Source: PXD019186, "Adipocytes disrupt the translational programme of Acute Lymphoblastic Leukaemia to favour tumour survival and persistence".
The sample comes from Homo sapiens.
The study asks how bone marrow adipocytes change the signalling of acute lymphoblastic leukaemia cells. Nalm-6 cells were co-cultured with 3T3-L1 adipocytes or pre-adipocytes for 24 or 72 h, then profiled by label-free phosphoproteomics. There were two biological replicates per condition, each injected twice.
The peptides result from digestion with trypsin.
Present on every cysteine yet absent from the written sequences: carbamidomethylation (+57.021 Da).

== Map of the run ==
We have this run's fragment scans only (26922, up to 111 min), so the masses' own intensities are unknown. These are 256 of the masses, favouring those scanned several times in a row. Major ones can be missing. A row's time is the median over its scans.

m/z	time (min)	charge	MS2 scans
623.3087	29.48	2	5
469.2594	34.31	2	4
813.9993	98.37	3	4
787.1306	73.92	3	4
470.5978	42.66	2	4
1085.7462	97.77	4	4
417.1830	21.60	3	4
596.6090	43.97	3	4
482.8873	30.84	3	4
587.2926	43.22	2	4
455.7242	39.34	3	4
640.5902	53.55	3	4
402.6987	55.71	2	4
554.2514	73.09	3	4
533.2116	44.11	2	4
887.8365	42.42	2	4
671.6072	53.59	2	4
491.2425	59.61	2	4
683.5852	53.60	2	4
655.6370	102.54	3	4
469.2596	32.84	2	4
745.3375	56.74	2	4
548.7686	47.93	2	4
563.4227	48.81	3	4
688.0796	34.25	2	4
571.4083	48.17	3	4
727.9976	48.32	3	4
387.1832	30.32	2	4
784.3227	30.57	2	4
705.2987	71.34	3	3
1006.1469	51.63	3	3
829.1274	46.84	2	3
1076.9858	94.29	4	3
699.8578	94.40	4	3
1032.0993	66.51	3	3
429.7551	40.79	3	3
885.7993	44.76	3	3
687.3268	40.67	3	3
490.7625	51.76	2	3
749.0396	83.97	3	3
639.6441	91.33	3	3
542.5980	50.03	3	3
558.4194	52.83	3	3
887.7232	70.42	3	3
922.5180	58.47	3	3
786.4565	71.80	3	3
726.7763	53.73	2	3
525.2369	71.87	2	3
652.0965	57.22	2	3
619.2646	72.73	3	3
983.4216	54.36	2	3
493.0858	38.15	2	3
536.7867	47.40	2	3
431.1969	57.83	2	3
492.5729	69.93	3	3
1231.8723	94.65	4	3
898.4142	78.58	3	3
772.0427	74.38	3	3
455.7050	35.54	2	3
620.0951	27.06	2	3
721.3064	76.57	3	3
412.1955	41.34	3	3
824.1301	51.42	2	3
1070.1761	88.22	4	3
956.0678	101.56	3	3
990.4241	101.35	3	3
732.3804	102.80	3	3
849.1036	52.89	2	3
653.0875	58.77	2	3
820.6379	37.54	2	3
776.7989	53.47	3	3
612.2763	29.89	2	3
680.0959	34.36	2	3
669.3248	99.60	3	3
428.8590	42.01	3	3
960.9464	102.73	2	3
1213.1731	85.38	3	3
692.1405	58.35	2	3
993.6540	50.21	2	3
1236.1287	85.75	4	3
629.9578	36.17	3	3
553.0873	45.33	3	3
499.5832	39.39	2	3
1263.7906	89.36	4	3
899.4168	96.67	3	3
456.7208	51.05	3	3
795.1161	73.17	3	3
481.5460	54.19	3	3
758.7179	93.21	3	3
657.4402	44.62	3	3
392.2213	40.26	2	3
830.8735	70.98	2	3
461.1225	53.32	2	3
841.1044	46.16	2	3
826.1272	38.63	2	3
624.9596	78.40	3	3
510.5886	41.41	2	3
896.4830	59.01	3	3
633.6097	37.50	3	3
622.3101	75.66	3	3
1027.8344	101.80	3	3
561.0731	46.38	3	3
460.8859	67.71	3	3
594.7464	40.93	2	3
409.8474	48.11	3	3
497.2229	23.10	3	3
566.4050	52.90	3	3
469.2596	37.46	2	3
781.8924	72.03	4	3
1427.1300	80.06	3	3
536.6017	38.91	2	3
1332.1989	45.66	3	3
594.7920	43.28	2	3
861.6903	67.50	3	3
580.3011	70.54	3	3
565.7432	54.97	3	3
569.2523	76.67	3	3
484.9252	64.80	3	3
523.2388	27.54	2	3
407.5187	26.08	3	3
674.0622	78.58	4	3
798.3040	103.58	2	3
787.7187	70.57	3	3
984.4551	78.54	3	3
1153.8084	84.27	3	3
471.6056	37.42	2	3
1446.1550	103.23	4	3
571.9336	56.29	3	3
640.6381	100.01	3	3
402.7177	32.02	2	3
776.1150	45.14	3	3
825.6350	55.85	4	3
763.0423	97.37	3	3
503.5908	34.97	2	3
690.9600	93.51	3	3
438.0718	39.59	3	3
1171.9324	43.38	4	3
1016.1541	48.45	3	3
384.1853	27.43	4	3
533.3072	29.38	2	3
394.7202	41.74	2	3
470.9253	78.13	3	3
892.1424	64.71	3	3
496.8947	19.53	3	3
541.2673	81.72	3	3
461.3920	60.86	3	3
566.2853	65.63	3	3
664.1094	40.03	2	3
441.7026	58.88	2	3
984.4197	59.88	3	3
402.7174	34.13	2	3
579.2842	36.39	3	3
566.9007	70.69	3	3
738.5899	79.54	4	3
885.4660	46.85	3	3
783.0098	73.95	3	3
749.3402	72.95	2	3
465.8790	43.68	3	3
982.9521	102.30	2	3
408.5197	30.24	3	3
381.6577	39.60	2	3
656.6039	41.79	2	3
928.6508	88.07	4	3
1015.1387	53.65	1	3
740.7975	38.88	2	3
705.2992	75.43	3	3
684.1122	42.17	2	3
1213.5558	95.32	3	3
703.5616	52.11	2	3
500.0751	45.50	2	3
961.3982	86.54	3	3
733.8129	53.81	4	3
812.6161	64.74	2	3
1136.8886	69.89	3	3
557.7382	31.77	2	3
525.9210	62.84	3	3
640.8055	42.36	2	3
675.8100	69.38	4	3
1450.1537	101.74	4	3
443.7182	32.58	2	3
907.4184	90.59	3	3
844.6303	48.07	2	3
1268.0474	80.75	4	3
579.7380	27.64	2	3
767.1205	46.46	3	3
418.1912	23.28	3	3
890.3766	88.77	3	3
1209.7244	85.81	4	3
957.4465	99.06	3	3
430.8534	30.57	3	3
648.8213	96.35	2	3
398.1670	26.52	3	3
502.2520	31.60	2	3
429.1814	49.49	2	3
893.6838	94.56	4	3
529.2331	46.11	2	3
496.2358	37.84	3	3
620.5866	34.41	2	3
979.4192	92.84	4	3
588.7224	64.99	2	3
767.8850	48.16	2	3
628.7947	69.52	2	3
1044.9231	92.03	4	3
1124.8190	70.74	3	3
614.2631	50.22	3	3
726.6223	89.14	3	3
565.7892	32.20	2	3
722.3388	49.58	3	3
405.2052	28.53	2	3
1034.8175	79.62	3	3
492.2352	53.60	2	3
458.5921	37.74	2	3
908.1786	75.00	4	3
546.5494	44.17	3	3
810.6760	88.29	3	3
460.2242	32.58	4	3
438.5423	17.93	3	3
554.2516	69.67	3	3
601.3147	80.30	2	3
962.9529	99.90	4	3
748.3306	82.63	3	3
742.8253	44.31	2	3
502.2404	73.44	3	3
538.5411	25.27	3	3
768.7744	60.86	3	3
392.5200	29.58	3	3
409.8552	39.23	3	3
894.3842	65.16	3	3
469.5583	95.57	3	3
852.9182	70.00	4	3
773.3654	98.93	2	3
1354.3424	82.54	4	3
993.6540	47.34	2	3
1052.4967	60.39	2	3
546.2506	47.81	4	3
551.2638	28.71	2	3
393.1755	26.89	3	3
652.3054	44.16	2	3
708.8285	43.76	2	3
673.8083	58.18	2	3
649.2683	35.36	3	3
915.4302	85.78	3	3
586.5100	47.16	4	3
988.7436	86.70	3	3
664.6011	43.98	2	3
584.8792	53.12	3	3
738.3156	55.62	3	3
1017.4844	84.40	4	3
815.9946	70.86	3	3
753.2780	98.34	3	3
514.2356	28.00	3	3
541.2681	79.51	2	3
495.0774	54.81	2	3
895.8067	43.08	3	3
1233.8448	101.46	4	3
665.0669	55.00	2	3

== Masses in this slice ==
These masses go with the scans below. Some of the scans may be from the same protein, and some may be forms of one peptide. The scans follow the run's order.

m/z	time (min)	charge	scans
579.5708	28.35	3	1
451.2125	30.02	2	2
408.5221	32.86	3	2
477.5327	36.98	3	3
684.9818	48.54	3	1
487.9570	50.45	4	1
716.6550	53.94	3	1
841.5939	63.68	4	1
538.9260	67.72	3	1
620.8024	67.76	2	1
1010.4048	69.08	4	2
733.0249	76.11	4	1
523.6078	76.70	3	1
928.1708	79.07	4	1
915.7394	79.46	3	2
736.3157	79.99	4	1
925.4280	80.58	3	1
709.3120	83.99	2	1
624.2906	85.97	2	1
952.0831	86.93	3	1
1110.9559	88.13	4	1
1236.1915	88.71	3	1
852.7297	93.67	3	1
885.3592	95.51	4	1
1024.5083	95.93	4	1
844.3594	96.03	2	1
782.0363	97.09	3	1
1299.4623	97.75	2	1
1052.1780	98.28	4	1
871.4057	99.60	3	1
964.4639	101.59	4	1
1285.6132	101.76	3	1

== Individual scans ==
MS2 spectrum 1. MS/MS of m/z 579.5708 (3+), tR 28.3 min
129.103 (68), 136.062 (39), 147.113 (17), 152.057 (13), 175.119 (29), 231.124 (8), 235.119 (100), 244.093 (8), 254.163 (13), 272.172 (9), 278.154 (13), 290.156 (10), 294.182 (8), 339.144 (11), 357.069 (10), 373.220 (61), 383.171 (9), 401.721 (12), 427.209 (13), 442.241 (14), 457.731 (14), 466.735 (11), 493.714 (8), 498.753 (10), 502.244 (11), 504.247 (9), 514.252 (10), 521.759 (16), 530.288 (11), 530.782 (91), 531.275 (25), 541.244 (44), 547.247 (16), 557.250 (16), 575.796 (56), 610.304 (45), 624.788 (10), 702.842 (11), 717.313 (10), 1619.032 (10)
Leading candidate: HPSS[+79.9663]PCSVKHS[+79.9663]PTR
ID confidence: 75%
Not ruled out: HPS[+79.9663]SPCSVKHS[+79.9663]PTR (15%)
The site of the modification is ambiguous.
Assigned peaks, taking the likeliest candidate: y(1) 175.119, b(2) 235.119, y(5)-H3PO4++ 290.156, y(5)++ 339.144, y(3) 373.220, y(4)-H3PO4 442.241, y(10)-H3PO4++ 575.796, y(10)++ 624.788

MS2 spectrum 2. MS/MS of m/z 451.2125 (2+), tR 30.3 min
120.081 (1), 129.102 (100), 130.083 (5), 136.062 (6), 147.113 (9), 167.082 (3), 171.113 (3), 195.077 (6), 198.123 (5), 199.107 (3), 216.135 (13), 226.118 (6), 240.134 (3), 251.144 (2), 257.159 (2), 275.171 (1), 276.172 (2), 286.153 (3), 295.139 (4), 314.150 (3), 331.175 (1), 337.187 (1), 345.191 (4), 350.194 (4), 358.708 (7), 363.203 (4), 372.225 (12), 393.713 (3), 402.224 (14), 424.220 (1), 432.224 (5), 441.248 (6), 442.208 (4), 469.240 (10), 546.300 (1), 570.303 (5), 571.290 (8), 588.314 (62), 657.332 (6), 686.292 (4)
Leading candidate: SKFS[+79.9663]PQK
ID confidence: 99%
Not ruled out: none
Assigned peaks: F immonium 120.081, y(1)-H2O 129.102, y(1) 147.113, b(2)-H2O 198.123, b(2)-NH3 199.107, b(2) 216.135, internal PQ 226.118, y(2)-H2O 257.159, y(2) 275.171, internal KF 276.172, b(3)-H2O 345.191, y(6)-H3PO4++ 358.708, b(3) 363.203, y(3) 372.225, precursor-H3PO4++ 402.224, b(4)-H3PO4 432.224, y(4)-H3PO4 441.248, precursor-H2O++ 442.208, y(5)-H3PO4 588.314, b(6)-H3PO4 657.332, y(5) 686.292

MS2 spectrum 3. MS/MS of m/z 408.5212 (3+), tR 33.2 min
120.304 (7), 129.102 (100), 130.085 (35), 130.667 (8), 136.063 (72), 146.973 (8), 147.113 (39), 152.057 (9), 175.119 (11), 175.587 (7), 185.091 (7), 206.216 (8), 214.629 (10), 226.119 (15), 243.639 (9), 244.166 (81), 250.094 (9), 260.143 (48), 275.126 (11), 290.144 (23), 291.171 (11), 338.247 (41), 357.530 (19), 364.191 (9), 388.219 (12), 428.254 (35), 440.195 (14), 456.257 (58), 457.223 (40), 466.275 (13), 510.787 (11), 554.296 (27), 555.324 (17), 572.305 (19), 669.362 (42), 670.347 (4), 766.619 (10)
Leading candidate: KMS[+79.9663]QPGSPSPK
ID confidence: 99%
Not ruled out: none
Assigned peaks: y(1)-H2O 129.102, y(1)-NH3 130.085, y(1) 147.113, internal SP 185.091, y(4)++ 214.629, internal QP 226.119, y(2) 244.166, b(2) 260.143, y(4) 428.254, b(4)-H3PO4 457.223, y(6)-H2O 554.296, y(6) 572.305, y(7) 669.362

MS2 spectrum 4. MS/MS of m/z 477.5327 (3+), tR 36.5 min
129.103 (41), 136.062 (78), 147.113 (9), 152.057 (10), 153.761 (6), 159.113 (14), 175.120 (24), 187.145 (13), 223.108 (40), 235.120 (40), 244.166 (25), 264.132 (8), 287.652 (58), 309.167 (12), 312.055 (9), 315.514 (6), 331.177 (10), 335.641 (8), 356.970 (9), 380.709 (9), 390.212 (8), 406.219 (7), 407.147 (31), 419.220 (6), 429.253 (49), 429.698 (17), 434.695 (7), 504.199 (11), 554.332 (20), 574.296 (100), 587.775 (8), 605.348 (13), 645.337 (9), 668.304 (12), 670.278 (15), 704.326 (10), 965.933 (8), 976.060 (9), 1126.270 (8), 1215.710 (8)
Leading candidate: unknown

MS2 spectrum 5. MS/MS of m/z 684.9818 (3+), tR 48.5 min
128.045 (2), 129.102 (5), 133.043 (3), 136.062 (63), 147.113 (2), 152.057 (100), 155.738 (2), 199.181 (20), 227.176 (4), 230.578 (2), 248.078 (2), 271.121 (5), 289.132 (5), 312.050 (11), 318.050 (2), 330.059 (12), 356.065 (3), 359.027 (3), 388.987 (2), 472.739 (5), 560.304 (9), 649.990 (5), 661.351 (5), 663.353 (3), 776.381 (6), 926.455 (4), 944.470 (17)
Leading candidate: ILCKS[+79.9663]PQSDPADTPTNTK
ID confidence: 75%
Not ruled out: ILCKSPQS[+79.9663]DPADTPTNTK (15%)
The site of the modification is ambiguous.
Assigned peaks, taking the likeliest candidate: y(1)-H2O 129.102, C(cam) immonium 133.043, y(1) 147.113, a(2) 199.181, b(2) 227.176, y(9)++ 472.739, y(5) 560.304, y(6) 661.351, y(7) 776.381, y(9)-H2O 926.455, y(9) 944.470

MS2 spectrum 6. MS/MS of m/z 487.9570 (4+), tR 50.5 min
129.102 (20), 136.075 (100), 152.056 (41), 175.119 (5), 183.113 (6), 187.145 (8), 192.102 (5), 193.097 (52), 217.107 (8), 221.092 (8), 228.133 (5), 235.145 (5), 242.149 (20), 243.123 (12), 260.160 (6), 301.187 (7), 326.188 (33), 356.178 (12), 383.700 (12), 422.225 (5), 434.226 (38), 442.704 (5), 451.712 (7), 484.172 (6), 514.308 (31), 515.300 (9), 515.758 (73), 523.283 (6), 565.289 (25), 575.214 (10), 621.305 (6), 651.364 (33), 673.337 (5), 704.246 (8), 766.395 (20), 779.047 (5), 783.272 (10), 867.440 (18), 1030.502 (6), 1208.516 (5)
Leading candidate: GYTS[+79.9663]DSEVYTDHGRPGK
ID confidence: 50%
Not ruled out: GYT[+79.9663]SDSEVYTDHGRPGK (35%); GYTSDS[+79.9663]EVYTDHGRPGK (10%)
The site of the modification is ambiguous.
Assigned peaks, taking the likeliest candidate: y(1)-H2O 129.102, Y immonium 136.075, a(2) 193.097, b(2) 221.092, y(3) 301.187, y(6)++ 326.188, y(7)++ 383.700, y(8)++ 434.226, y(5) 514.308, y(9)++ 515.758, y(10)++ 565.289, y(11)-NH3++ 621.305, y(6) 651.364, y(12)++ 673.337, y(7) 766.395, y(8) 867.440, y(9) 1030.502

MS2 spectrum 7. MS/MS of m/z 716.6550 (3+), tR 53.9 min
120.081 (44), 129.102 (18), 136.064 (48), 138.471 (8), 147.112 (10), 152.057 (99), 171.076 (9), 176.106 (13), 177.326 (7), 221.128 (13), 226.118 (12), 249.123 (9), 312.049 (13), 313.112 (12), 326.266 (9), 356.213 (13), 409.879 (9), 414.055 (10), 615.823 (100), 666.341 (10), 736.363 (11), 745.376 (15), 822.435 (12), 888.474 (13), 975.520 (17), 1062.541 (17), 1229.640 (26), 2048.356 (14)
Leading candidate: FTS[+79.9663]QDASTPASSELNKQEK
ID confidence: 70%
Not ruled out: FTSQDAS[+79.9663]TPASSELNKQEK (15%); something else (15%)
The site of the modification is ambiguous.
Assigned peaks, taking the likeliest candidate: F immonium 120.081, y(1)-H2O 129.102, y(1) 147.112, a(2) 221.128, b(2) 249.123, y(11)++ 615.823, y(12)++ 666.341, y(14)++ 745.376, y(7) 888.474, y(9) 1062.541

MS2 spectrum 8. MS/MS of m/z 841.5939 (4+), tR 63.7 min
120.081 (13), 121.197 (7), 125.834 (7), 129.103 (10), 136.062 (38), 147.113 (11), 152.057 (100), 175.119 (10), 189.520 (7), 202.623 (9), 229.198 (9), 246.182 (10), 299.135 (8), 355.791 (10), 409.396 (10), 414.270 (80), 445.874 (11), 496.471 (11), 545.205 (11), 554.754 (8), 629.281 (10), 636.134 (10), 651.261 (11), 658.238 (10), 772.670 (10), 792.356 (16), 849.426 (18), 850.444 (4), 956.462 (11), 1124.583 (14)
Leading candidate: KQEAQNEQTS[+79.9663]EPSNMDGNSGDADCFQPAVK picked at isotope +1
ID confidence: 20%
Not ruled out: KQEAQNEQTSEPS[+79.9663]NMDGNSGDADCFQPAVK picked at isotope +1 (15%); KQEAQNEQTSEPSNMDGNS[+79.9663]GDADCFQPAVK picked at isotope +1 (15%); KQEAQNEQT[+79.9663]SEPSNMDGNSGDADCFQPAVK picked at isotope +1 (10%); something else (40%)
The site of the modification is ambiguous.
Assigned peaks, taking the likeliest candidate: b(2)-H2O++ 120.081, y(1)-H2O 129.103, y(1) 147.113, y(2) 246.182, internal PSN 299.135, y(4) 414.270, internal PSNMD 545.205, y(7) 849.426, b(8) 956.462

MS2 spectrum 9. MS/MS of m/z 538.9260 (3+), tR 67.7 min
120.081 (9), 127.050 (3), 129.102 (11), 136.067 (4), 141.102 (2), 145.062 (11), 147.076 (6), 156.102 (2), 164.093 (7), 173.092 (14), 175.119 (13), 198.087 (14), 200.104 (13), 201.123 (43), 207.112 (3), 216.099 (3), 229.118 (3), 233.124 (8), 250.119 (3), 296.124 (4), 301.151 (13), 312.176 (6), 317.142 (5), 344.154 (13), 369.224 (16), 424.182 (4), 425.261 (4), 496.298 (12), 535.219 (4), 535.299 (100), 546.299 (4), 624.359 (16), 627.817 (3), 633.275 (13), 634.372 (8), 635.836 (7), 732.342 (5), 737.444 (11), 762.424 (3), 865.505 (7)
Leading candidate: DIQS[+79.9663]PEQIQALHR
ID confidence: 99%
Not ruled out: none
Assigned peaks: y(1) 175.119, a(2) 201.123, b(2) 229.118, y(2) 312.176, y(6)++ 369.224, y(3) 425.261, y(4) 496.298, y(9)++ 546.299, y(5) 624.359, y(6) 737.444, y(7) 865.505

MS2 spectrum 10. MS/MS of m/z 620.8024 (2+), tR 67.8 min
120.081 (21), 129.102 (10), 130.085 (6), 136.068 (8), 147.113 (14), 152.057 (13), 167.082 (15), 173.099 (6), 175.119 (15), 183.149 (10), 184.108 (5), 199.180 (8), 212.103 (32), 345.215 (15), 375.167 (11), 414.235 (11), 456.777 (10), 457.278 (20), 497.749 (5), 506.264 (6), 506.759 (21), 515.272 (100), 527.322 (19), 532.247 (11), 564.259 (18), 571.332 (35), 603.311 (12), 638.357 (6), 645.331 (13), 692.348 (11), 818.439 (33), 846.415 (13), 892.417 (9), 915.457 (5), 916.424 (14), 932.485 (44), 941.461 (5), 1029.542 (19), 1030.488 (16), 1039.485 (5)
Leading candidate: IPNYQLS[+79.9663]PTK
ID confidence: 99%
Not ruled out: none
Assigned peaks: y(1)-H2O 129.102, y(1)-NH3 130.085, y(1) 147.113, a(2) 183.149, internal PN-CO 184.108, internal PN 212.103, y(3) 345.215, internal PNY 375.167, y(4)-H3PO4 414.235, y(9)-H3PO4++ 515.272, y(5)-H3PO4 527.322, y(9)++ 564.259, y(7)-H3PO4 818.439, y(7) 916.424, y(8)-H3PO4 932.485, y(9)-H3PO4 1029.542

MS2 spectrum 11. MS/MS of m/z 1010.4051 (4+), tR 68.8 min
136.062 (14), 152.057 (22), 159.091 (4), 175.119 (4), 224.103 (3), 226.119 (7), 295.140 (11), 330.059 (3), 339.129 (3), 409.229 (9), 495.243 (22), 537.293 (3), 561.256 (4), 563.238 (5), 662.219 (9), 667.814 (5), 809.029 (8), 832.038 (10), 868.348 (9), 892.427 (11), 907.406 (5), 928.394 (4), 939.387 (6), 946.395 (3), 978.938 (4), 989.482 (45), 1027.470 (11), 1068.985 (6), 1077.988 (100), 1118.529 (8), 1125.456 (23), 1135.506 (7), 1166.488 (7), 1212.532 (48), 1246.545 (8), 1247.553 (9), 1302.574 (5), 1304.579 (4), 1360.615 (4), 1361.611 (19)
Leading candidate: WAPHS[+79.9663]PTAS[+79.9663]QPQS[+79.9663]PGDPTSLEEHGGEEPPEEQPHR
ID confidence: 50%
Not ruled out: WAPHS[+79.9663]PT[+79.9663]ASQPQS[+79.9663]PGDPTSLEEHGGEEPPEEQPHR (30%); WAPHSPT[+79.9663]AS[+79.9663]QPQS[+79.9663]PGDPTSLEEHGGEEPPEEQPHR (5%)
The site of the modification is ambiguous.
Assigned peaks, taking the likeliest candidate: W immonium 159.091, y(1) 175.119, internal QP 226.119, y(3) 409.229, y(8)++ 495.243, y(4) 537.293, b(5)-H3PO4 561.256, b(10)-H3PO4++ 563.238, internal PQS[+79.9663]PGD 662.219, y(7) 892.427, y(25)+++ 939.387, y(17)++ 978.938, y(8) 989.482, y(19)-H2O++ 1068.985, y(19)++ 1077.988, y(9) 1118.529, b(10)-H3PO4 1125.456, y(20)++ 1135.506, y(22)++ 1212.532, y(10) 1247.553, y(11) 1304.579, y(12) 1361.611

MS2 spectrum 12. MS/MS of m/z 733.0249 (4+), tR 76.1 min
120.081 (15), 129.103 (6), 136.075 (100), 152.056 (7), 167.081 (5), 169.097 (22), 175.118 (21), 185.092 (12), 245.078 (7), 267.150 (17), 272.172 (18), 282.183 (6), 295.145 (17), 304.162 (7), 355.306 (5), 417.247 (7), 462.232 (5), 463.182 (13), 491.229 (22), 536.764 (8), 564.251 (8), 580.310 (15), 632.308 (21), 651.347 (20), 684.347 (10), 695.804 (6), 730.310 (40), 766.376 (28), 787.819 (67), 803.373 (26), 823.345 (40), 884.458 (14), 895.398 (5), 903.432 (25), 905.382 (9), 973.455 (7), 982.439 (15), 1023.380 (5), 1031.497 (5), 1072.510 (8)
Leading candidate: EGMNPSYDEYADS[+79.9663]DEDQHDAYLER
ID confidence: 99%
Not ruled out: none
Assigned peaks: Y immonium 136.075, internal PS-H2O 167.081, y(1) 175.118, internal PS 185.092, internal DE 245.078, y(2) 304.162, y(3) 417.247, internal PSYD 463.182, y(4) 580.310, y(5) 651.347, y(11)++ 695.804, y(12)-H3PO4++ 730.310, y(6) 766.376, y(13)-H3PO4++ 787.819, y(14)-H3PO4++ 823.345, y(7) 903.432, b(9) 1023.380, y(8) 1031.497

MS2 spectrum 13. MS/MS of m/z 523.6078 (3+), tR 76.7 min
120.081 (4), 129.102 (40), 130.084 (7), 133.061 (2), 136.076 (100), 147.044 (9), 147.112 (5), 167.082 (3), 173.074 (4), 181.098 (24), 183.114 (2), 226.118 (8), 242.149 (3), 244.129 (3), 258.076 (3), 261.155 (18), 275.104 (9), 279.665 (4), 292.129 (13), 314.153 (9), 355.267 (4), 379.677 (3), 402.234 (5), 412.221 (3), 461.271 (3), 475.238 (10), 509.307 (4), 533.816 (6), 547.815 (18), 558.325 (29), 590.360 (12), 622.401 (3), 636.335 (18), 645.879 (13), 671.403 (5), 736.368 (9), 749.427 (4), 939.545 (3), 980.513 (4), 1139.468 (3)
Leading candidate: YQLS[+79.9663]PTKLPSINK
ID confidence: 80%
Not ruled out: YQLSPT[+79.9663]KLPSINK (20%)
The site of the modification is ambiguous.
Assigned peaks, taking the likeliest candidate: y(1)-H2O 129.102, y(1)-NH3 130.084, Y immonium 136.076, y(1) 147.112, internal QL 242.149, y(2)-NH3 244.129, y(2) 261.155, b(2)-NH3 275.104, y(5)++ 279.665, b(2) 292.129, internal PSIN 412.221, y(4) 461.271, y(10)-H3PO4++ 533.816, y(5) 558.325, y(11)-H3PO4++ 590.360, y(6) 671.403

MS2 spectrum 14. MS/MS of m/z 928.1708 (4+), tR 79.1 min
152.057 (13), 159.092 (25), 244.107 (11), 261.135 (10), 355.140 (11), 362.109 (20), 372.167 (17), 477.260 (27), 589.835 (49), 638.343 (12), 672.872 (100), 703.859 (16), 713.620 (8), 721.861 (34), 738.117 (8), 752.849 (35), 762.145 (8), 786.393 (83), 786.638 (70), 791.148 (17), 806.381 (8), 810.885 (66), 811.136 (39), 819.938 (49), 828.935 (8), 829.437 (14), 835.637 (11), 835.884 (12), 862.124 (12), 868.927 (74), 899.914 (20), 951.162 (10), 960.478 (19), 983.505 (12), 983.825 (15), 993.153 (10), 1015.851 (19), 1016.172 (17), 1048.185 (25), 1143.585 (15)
Leading candidate: WGQPPS[+79.9663]PTPVPRPPDADPNT[+79.9663]PS[+79.9663]PKPLEGRPER
ID confidence: 35%
Not ruled out: WGQPPSPT[+79.9663]PVPRPPDADPNT[+79.9663]PS[+79.9663]PKPLEGRPER (20%); something else (45%)
The site of the modification is ambiguous.
Assigned peaks, taking the likeliest candidate: W immonium 159.092, b(2) 244.107, b(3)-NH3 355.140, internal PPS[+79.9663] 362.109, b(3) 372.167, y(8)++ 477.260, y(10)++ 589.835, y(12)-H3PO4++ 672.872, y(12)++ 721.861, y(15)-H3PO4++ 868.927

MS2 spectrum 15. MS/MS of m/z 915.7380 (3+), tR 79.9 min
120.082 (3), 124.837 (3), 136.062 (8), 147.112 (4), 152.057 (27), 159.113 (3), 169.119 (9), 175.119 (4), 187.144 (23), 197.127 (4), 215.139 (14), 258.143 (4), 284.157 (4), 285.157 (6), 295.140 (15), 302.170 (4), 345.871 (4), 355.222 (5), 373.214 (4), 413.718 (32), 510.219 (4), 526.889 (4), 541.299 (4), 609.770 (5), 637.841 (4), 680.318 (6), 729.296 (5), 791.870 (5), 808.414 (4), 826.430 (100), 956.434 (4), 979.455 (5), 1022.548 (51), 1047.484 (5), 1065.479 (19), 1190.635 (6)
Leading candidate: T[+79.9663]PTPSTPGDTQPNT[+79.9663]PAPVPPAEDGIK
ID confidence: 20%
Not ruled out: TPT[+79.9663]PSTPGDTQPNT[+79.9663]PAPVPPAEDGIK (15%); TPTPST[+79.9663]PGDTQPNT[+79.9663]PAPVPPAEDGIK (10%); TPTPS[+79.9663]TPGDTQPNT[+79.9663]PAPVPPAEDGIK (5%); something else (50%)
The site of the modification is ambiguous.
Assigned peaks, taking the likeliest candidate: y(1) 147.112, y(3)++ 159.113, internal PV 197.127, y(8)++ 413.718, internal PPAED 510.219, y(15)++ 791.870, y(8)-H2O 808.414, y(8) 826.430, y(10) 1022.548, b(11)-H3PO4 1065.479, y(12) 1190.635

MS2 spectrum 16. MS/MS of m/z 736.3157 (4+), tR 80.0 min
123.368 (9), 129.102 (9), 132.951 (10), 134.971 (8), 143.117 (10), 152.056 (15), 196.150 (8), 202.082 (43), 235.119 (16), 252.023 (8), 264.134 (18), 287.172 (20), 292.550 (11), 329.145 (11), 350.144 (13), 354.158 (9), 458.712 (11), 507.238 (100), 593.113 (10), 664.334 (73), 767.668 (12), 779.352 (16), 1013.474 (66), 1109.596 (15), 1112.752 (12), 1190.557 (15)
Leading candidate: SGGLQT[+79.9663]PECLSREGS[+79.9663]PIPHDPEFGSK
ID confidence: 40%
Not ruled out: SGGLQTPECLS[+79.9663]REGS[+79.9663]PIPHDPEFGSK (10%); SGGLQT[+79.9663]PECLS[+79.9663]REGSPIPHDPEFGSK (10%); something else (40%)
The site of the modification is ambiguous.
Assigned peaks, taking the likeliest candidate: y(1)-H2O 129.102, b(3) 202.082, internal PH 235.119, internal PHD 350.144, y(8)++ 458.712, y(9)++ 507.238, y(6) 664.334, y(7) 779.352, y(9) 1013.474

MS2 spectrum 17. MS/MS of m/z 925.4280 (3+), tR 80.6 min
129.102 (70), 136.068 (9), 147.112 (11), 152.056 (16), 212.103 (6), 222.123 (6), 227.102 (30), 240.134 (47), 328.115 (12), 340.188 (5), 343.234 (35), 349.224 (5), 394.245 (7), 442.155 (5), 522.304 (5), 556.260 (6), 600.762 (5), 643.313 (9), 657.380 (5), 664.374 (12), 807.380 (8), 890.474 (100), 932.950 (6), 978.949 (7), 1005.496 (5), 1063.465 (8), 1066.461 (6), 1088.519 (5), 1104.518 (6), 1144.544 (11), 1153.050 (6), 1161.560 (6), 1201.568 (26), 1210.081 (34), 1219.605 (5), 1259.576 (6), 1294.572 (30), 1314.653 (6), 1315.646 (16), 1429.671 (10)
Leading candidate: EKPELSEPSHLNGPSS[+79.9663]DPEAAFLSR
ID confidence: 45%
Not ruled out: EKPELSEPSHLNGPS[+79.9663]SDPEAAFLSR (35%); something else (20%)
The site of the modification is ambiguous.
Assigned peaks, taking the likeliest candidate: b(2)-H2O 240.134, internal PEL 340.188, y(4) 522.304, internal PELSE 556.260, y(6) 664.374, y(8) 890.474, y(9) 1005.496, y(11)-H3PO4 1161.560, y(23)-H3PO4++ 1210.081, y(13)-H3PO4 1315.646, y(14)-H3PO4 1429.671

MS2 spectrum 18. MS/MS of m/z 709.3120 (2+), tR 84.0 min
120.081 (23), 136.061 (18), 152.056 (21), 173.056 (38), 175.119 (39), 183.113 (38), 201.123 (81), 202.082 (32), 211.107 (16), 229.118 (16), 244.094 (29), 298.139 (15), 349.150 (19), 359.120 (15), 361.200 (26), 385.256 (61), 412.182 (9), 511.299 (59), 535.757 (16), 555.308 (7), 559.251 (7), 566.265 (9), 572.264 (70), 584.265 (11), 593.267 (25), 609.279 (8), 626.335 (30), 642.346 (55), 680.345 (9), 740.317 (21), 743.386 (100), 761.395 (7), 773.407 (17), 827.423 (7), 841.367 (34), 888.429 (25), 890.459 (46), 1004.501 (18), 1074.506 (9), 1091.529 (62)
Leading candidate: EVSNFTMGS[+79.9663]PLR
ID confidence: 99%
Not ruled out: none
Assigned peaks: F immonium 120.081, y(1) 175.119, a(2) 201.123, internal SN 202.082, b(2)-H2O 211.107, b(2) 229.118, b(3)-H2O 298.139, internal SNF 349.150, y(3) 385.256, b(4)-H2O 412.182, y(5)-H3PO4 511.299, b(5)-H2O 559.251, y(5) 609.279, y(6)-H3PO4 642.346, y(6) 740.317, y(7)-H3PO4 743.386, y(7) 841.367, y(8)-H3PO4 890.459, y(9)-H3PO4 1004.501, y(10)-H3PO4 1091.529

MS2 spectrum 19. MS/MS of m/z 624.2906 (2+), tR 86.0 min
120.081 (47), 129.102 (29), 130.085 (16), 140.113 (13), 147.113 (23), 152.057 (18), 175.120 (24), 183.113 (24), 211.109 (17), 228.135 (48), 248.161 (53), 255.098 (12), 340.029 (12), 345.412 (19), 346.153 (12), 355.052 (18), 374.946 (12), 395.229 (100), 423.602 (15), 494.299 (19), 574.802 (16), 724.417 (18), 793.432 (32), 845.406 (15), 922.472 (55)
Leading candidate: LNES[+79.9663]VMVFTK
ID confidence: 99%
Not ruled out: none
Assigned peaks: F immonium 120.081, y(1)-H2O 129.102, y(1)-NH3 130.085, y(1) 147.113, b(2)-NH3 211.109, b(2) 228.135, y(2) 248.161, y(3) 395.229, y(4) 494.299, y(7)-H3PO4 793.432, y(8)-H3PO4 922.472

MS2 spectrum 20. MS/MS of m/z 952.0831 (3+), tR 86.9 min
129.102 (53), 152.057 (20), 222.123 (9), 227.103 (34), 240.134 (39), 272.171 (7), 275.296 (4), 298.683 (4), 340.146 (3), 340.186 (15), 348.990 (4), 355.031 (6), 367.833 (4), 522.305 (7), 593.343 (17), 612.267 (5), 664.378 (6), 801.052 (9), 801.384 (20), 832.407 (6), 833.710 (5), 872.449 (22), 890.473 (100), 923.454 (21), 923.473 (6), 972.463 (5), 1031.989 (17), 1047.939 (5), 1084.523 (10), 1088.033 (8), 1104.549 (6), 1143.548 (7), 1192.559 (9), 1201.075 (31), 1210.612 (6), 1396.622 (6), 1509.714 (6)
Leading candidate: EKPELSEPSHLNGPS[+79.9663]S[+79.9663]DPEAAFLSR
ID confidence: 10%
Not ruled out: EKPELSEPS[+79.9663]HLNGPSS[+79.9663]DPEAAFLSR (10%); EKPELSEPS[+79.9663]HLNGPS[+79.9663]SDPEAAFLSR (10%); EKPELS[+79.9663]EPSHLNGPSS[+79.9663]DPEAAFLSR (10%); something else (60%)
The site of the modification is ambiguous.
Assigned peaks, taking the likeliest candidate: b(2)-H2O 240.134, internal PEL 340.186, y(4) 522.305, y(5) 593.343, y(6) 664.378, y(8)-H2O 872.449, y(8) 890.473

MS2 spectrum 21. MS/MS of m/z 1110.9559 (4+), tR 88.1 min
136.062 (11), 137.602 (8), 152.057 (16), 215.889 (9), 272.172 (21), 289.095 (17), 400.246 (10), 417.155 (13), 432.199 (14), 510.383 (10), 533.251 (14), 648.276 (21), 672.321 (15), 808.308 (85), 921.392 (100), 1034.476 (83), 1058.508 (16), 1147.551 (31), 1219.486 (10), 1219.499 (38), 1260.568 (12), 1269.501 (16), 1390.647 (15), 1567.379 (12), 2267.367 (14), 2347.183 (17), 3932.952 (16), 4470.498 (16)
Leading candidate: KGEEEVTAVDGYET[+79.9663]DHQDYCEVCQQGGEIILCDTCPR
ID confidence: 60%
Not ruled out: KGEEEVT[+79.9663]AVDGYETDHQDYCEVCQQGGEIILCDTCPR (20%); KGEEEVTAVDGYETDHQDY[+79.9663]CEVCQQGGEIILCDTCPR (5%)
The site of the modification is ambiguous.
Assigned peaks, taking the likeliest candidate: y(2) 272.172, internal CQ 289.095, internal CQQ 417.155, y(3) 432.199, y(4) 533.251, y(5) 648.276, b(6) 672.321, y(6) 808.308, y(7) 921.392, y(8) 1034.476, b(10) 1058.508, y(9) 1147.551, b(21)-H3PO4++ 1219.486, b(12)-H2O 1260.568, y(12) 1390.647

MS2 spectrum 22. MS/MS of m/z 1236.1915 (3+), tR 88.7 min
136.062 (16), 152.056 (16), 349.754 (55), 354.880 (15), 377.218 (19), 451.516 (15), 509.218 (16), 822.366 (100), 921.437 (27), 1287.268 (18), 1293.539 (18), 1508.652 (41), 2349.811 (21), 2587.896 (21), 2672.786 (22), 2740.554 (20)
Leading candidate: TSDPSAAVNHVS[+79.9663]STTSLGENYEDDDLVNSDEVMK
ID confidence: 10%
Not ruled out: TSDPS[+79.9663]AAVNHVSSTTSLGENYEDDDLVNSDEVMK (10%); TSDPSAAVNHVSSTTS[+79.9663]LGENYEDDDLVNSDEVMK (10%); TSDPSAAVNHVSS[+79.9663]TTSLGENYEDDDLVNSDEVMK (10%); something else (60%)
The site of the modification is ambiguous.
Assigned peaks, taking the likeliest candidate: y(3) 377.218, y(7) 822.366, y(8) 921.437, y(13) 1508.652

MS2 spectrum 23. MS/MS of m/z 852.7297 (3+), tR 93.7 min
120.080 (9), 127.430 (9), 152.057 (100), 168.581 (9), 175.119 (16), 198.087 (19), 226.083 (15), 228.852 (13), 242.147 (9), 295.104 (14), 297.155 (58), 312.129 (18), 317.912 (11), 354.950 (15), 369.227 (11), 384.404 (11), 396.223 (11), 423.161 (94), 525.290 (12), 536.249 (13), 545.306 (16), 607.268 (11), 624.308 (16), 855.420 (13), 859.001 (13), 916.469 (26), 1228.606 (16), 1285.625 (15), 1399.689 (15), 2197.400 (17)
Leading candidate: [-17.0265]-QNS[+79.9663]QLPAQVQNGPSQEELEIQR
ID confidence: 90%
Not ruled out: none
Assigned peaks: y(1) 175.119, a(2) 198.087, b(2) 226.083, b(3)-H3PO4 295.104, internal PAQ 297.155, internal PAQV 396.223, b(4)-H3PO4 423.161, b(5)-H3PO4 536.249, y(4) 545.306, y(7) 916.469, y(10) 1228.606, y(11) 1285.625, y(12) 1399.689

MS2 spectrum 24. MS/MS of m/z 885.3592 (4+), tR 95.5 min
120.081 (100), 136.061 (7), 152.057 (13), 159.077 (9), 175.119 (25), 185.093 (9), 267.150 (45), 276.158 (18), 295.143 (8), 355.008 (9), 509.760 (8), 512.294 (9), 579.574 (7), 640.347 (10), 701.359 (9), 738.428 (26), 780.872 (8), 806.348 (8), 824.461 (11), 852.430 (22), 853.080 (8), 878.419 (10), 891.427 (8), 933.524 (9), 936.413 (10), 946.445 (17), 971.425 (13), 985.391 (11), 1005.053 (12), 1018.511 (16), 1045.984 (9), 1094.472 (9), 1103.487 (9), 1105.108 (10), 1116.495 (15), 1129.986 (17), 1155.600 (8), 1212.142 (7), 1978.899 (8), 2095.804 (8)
Leading candidate: FFQGSQEFLASASAS[+79.9663]AERSCT[+79.9663]PS[+79.9663]PDQISHR
ID confidence: 25%
Not ruled out: FFQGSQEFLASASASAERS[+79.9663]CT[+79.9663]PS[+79.9663]PDQISHR (20%); FFQGSQEFLASASAS[+79.9663]AERS[+79.9663]CTPS[+79.9663]PDQISHR (15%); FFQGSQEFLAS[+79.9663]ASASAERSCT[+79.9663]PS[+79.9663]PDQISHR (5%); something else (35%)
The site of the modification is ambiguous.
Assigned peaks, taking the likeliest candidate: F immonium 120.081, internal AS 159.077, y(1) 175.119, a(2) 267.150, b(2) 295.143, y(9)-H3PO4++ 509.760, y(4) 512.294, y(5) 640.347, b(7)-H2O 806.348, y(7) 852.430, b(8) 971.425, y(16)-H3PO4++ 985.391, y(9)-H3PO4 1018.511

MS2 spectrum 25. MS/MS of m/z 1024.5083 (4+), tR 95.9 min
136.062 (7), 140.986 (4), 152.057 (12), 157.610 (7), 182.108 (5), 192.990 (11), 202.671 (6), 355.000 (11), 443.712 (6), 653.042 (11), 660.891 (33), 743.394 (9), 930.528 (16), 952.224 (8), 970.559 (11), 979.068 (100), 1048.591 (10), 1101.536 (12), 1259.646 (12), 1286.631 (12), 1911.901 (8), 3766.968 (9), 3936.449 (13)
Leading candidate: RGPLSQNGSFGPSPVSGGECS[+79.9663]PPLTVEPPVRPLSATLNR
ID confidence: 25%
Not ruled out: RGPLSQNGSFGPS[+79.9663]PVSGGECSPPLTVEPPVRPLSATLNR (25%); RGPLSQNGSFGPSPVS[+79.9663]GGECSPPLTVEPPVRPLSATLNR (5%); something else (45%)
The site of the modification is ambiguous.
Assigned peaks, taking the likeliest candidate: y(18)+++ 653.042, y(12)++ 660.891, y(17)++ 930.528, y(18)-NH3++ 970.559, y(18)++ 979.068, b(11) 1101.536

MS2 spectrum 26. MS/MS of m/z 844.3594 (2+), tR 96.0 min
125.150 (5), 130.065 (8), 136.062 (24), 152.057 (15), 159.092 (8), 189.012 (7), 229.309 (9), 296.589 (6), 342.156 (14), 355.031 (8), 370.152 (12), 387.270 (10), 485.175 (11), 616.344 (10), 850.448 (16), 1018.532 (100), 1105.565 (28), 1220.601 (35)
Leading candidate: NS[+79.9663]WDSPAFSNDVIR
ID confidence: 90%
Not ruled out: none
Assigned peaks: W immonium 159.092, b(3)-H3PO4 370.152, y(3) 387.270, b(4)-H3PO4 485.175, y(5) 616.344, y(7) 850.448, y(9) 1018.532, y(10) 1105.565, y(11) 1220.601

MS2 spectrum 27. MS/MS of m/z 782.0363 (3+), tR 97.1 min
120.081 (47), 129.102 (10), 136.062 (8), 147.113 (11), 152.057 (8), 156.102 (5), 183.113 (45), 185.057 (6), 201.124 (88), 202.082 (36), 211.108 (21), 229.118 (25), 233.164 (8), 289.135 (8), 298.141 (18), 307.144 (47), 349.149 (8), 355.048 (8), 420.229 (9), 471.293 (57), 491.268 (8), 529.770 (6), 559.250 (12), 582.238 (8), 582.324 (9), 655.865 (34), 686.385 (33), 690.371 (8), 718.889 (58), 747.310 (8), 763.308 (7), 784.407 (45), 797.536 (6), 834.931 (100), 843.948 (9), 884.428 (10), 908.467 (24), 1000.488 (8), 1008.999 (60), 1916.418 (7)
Leading candidate: EVSNFTMGS[+79.9663]PLRGPGLEALCK picked at isotope +1
ID confidence: 99%
Not ruled out: none
Assigned peaks: F immonium 120.081, y(1)-H2O 129.102, y(1) 147.113, a(2) 201.124, internal SN 202.082, b(2)-H2O 211.108, b(2) 229.118, y(2)-H2O 289.135, b(3)-H2O 298.141, y(2) 307.144, internal SNF 349.149, y(3) 420.229, y(4) 491.268, b(5)-H2O 559.250, y(12)++ 655.865, y(13)-H3PO4++ 690.371, y(14)-H3PO4++ 718.889, y(15)-H3PO4++ 784.407, y(16)-H3PO4++ 834.931, y(17)-H3PO4++ 908.467, y(19)-H3PO4++ 1008.999

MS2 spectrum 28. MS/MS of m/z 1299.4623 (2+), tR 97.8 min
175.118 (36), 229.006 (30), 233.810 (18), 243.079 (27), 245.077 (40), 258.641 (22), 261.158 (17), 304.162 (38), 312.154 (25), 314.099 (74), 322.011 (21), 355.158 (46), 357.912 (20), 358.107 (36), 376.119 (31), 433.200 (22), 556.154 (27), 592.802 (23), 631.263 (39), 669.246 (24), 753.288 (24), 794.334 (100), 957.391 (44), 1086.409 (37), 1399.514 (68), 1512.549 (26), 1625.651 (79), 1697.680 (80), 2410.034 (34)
Leading candidate: EMDESLANLS[+79.9663]EDEYYS[+79.9663]EEER
ID confidence: 80%
Not ruled out: EMDES[+79.9663]LANLSEDEYYS[+79.9663]EEER (10%)
The site of the modification is ambiguous.
Assigned peaks, taking the likeliest candidate: y(1) 175.118, b(2)-H2O 243.079, y(2) 304.162, b(3)-H2O 358.107, b(3) 376.119, y(3) 433.200, y(5)-H3PO4 631.263, y(6)-H3PO4 794.334, y(7)-H3PO4 957.391

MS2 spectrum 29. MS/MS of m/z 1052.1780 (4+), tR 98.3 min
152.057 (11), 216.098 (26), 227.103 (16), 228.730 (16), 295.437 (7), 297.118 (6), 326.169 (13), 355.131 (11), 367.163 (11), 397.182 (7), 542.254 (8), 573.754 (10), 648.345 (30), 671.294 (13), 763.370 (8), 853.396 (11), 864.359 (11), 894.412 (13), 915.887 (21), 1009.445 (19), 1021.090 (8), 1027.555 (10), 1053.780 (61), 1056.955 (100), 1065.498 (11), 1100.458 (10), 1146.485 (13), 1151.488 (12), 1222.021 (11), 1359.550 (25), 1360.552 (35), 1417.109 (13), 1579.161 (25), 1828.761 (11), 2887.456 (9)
Leading candidate: SQSAS[+79.9663]VES[+79.9663]IPEVLEECTSPADHSDSASVHDMDYVNPR
ID confidence: 25%
Not ruled out: SQS[+79.9663]ASVES[+79.9663]IPEVLEECTSPADHSDSASVHDMDYVNPR (25%); SQSAS[+79.9663]VESIPEVLEECTS[+79.9663]PADHSDSASVHDMDYVNPR (10%); SQS[+79.9663]ASVESIPEVLEECTS[+79.9663]PADHSDSASVHDMDYVNPR (10%); something else (30%)
The site of the modification is ambiguous.
Assigned peaks, taking the likeliest candidate: b(2) 216.098, internal PE 227.103, internal PEV 326.169, b(6)-H3PO4 542.254, y(9)++ 573.754, y(5) 648.345, b(7)-H3PO4 671.294, y(6) 763.370, y(7) 894.412, y(8) 1009.445, y(19)++ 1056.955, y(20)++ 1100.458, y(9) 1146.485, y(22)-H2O++ 1222.021, y(28)++ 1579.161

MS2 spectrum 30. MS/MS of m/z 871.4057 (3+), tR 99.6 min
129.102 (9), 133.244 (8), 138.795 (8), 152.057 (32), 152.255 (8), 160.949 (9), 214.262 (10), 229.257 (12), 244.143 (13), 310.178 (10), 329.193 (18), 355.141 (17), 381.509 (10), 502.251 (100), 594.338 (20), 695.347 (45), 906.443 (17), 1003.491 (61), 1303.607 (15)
Leading candidate: SRPALS[+79.9663]PLGDIDFCPPNPGPDGPR
ID confidence: 85%
Not ruled out: something else (15%)
Assigned peaks: b(2) 244.143, y(3) 329.193, internal CPP 355.141, y(10)++ 502.251, b(6)-H3PO4 594.338, y(7) 695.347, y(9) 906.443, y(10) 1003.491

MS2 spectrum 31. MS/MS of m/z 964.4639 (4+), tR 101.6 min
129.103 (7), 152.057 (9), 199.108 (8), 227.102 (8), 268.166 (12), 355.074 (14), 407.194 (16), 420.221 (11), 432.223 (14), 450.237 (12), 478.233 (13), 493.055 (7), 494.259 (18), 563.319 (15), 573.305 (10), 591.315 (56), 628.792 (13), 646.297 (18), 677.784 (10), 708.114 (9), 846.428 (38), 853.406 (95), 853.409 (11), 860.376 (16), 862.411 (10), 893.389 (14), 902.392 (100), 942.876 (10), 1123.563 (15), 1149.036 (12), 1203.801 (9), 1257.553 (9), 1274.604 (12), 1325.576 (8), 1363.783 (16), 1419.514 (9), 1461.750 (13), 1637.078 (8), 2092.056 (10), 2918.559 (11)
Leading candidate: KPPGT[+79.9663]PPPSALPLGAPPPDALPPGPTPEDS[+79.9663]PSLETGSR
ID confidence: 40%
Not ruled out: KPPGTPPPS[+79.9663]ALPLGAPPPDALPPGPTPEDS[+79.9663]PSLETGSR (15%); something else (45%)
The site of the modification is ambiguous.
Assigned peaks, taking the likeliest candidate: internal PT 199.108, internal PE 227.102, internal PLG 268.166, internal PPPD 407.194, y(4) 420.221, internal PPPSA 450.237, internal PPPDA 478.233, internal PPDAL 494.259, internal PPPSAL 563.319, internal PPPDAL 591.315, y(12)-H3PO4++ 628.792, y(12)++ 677.784, y(8) 846.428, y(17)-H3PO4++ 853.406, y(17)-H2O++ 893.389, y(17)++ 902.392, b(11) 1123.563, y(22)++ 1149.036, b(15)-H3PO4 1363.783, b(15) 1461.750

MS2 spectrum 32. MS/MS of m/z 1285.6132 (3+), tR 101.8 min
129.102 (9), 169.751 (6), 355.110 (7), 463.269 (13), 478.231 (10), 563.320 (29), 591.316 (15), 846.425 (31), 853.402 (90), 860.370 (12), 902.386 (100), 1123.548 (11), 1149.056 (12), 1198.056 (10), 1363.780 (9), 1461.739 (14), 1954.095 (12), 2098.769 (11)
Leading candidate: KPPGT[+79.9663]PPPSALPLGAPPPDALPPGPTPEDS[+79.9663]PSLETGSR
ID confidence: 40%
Not ruled out: KPPGTPPPS[+79.9663]ALPLGAPPPDALPPGPTPEDS[+79.9663]PSLETGSR (5%); KPPGT[+79.9663]PPPSALPLGAPPPDALPPGPT[+79.9663]PEDSPSLETGSR (5%); something else (50%)
The site of the modification is ambiguous.
Assigned peaks, taking the likeliest candidate: b(5)-H3PO4 463.269, internal PPPDA 478.231, internal PPPSAL 563.320, internal PPPDAL 591.316, y(8) 846.425, y(17)-H3PO4++ 853.402, y(17)++ 902.386, b(11) 1123.548, b(15)-H3PO4 1363.780, b(15) 1461.739, b(21)-H3PO4 1954.095

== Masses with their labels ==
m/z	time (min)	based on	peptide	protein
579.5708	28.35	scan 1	HPSS[+79.9663]PCSVKHS[+79.9663]PTR (site uncertain)	BRD1
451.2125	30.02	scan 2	SKFS[+79.9663]PQK	RAD18
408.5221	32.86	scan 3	KMS[+79.9663]QPGSPSPK	CHD4
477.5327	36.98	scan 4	unknown	-
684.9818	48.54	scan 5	ILCKS[+79.9663]PQSDPADTPTNTK (site uncertain)	MKI67
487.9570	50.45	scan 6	GYTS[+79.9663]DSEVYTDHGRPGK (site uncertain)	GBF1
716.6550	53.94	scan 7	FTS[+79.9663]QDASTPASSELNKQEK (site uncertain)	CLSPN
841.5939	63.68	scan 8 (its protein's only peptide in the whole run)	KQEAQNEQTS[+79.9663]EPSNMDGNSGDADCFQPAVK picked at isotope +1 (only a guess)	GTF2H1, if the peptide is right (rests on one peptide)
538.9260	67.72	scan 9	DIQS[+79.9663]PEQIQALHR	BACH2
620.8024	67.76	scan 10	IPNYQLS[+79.9663]PTK	NBN
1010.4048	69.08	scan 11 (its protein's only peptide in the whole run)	WAPHS[+79.9663]PTAS[+79.9663]QPQS[+79.9663]PGDPTSLEEHGGEEPPEEQPHR (site uncertain)	MTCL1 (rests on one peptide)
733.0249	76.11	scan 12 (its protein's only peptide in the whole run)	EGMNPSYDEYADS[+79.9663]DEDQHDAYLER	SSRP1 (rests on one peptide)
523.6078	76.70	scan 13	YQLS[+79.9663]PTKLPSINK (site uncertain)	NBN
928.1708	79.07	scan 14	WGQPPS[+79.9663]PTPVPRPPDADPNT[+79.9663]PS[+79.9663]PKPLEGRPER (only a guess)	CHD4, if the peptide is right
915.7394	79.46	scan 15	T[+79.9663]PTPSTPGDTQPNT[+79.9663]PAPVPPAEDGIK (only a guess)	CHD4, if the peptide is right
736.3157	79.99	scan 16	SGGLQT[+79.9663]PECLSREGS[+79.9663]PIPHDPEFGSK (only a guess)	FOXK1, if the peptide is right
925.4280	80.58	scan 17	EKPELSEPSHLNGPSS[+79.9663]DPEAAFLSR (only a guess)	WNK1, if the peptide is right
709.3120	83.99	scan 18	EVSNFTMGS[+79.9663]PLR	BACH2
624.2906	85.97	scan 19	LNES[+79.9663]VMVFTK	RAD18
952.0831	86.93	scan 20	EKPELSEPSHLNGPS[+79.9663]S[+79.9663]DPEAAFLSR (only a guess)	WNK1, if the peptide is right
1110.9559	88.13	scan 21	KGEEEVTAVDGYET[+79.9663]DHQDYCEVCQQGGEIILCDTCPR (site uncertain)	CHD4
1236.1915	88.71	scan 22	TSDPSAAVNHVS[+79.9663]STTSLGENYEDDDLVNSDEVMK (only a guess)	ATL2, if the peptide is right
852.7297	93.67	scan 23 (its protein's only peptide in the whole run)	[-17.0265]-QNS[+79.9663]QLPAQVQNGPSQEELEIQR	ENAH (rests on one peptide)
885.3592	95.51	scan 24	FFQGSQEFLASASAS[+79.9663]AERSCT[+79.9663]PS[+79.9663]PDQISHR (only a guess)	ZC3HAV1, if the peptide is right
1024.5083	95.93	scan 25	RGPLSQNGSFGPSPVSGGECS[+79.9663]PPLTVEPPVRPLSATLNR (only a guess)	MIA3, if the peptide is right
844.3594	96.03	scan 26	NS[+79.9663]WDSPAFSNDVIR	IQSEC1
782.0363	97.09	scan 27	EVSNFTMGS[+79.9663]PLRGPGLEALCK picked at isotope +1	BACH2
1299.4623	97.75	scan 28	EMDESLANLS[+79.9663]EDEYYS[+79.9663]EEER (site uncertain)	KDM1A
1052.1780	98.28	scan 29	SQSAS[+79.9663]VES[+79.9663]IPEVLEECTSPADHSDSASVHDMDYVNPR (only a guess)	GBF1, if the peptide is right
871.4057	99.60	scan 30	SRPALS[+79.9663]PLGDIDFCPPNPGPDGPR	PRR12
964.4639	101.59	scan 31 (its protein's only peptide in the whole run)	KPPGT[+79.9663]PPPSALPLGAPPPDALPPGPTPEDS[+79.9663]PSLETGSR (only a guess)	GORASP1, if the peptide is right (rests on one peptide)
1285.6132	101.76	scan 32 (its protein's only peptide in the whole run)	KPPGT[+79.9663]PPPSALPLGAPPPDALPPGPTPEDS[+79.9663]PSLETGSR (only a guess)	GORASP1, if the peptide is right (rests on one peptide)

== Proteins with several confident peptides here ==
- Scans 2 and 19: 2 peptides of E3 ubiquitin-protein ligase RAD18 (RAD18, Q9NS91). These scans cover residues 155-161 and 319-328 of its 495 residues.
- Scans 3 and 21: 2 peptides of Chromodomain-helicase-DNA-binding protein 4 (CHD4, Q14839). These scans cover residues 354-390 and 1529-1539 of its 1912 residues. Scans 14 and 15 may belong here too.
- Scans 9, 18 and 27: 3 peptides of Transcription regulator protein BACH2 (BACH2, Q9BYV9). These scans cover residues 401-421 and 716-728 of its 841 residues.
- Scans 10 and 13: 2 peptides of Nibrin (NBN, O60934). These scans cover residues 426-441 of its 754 residues.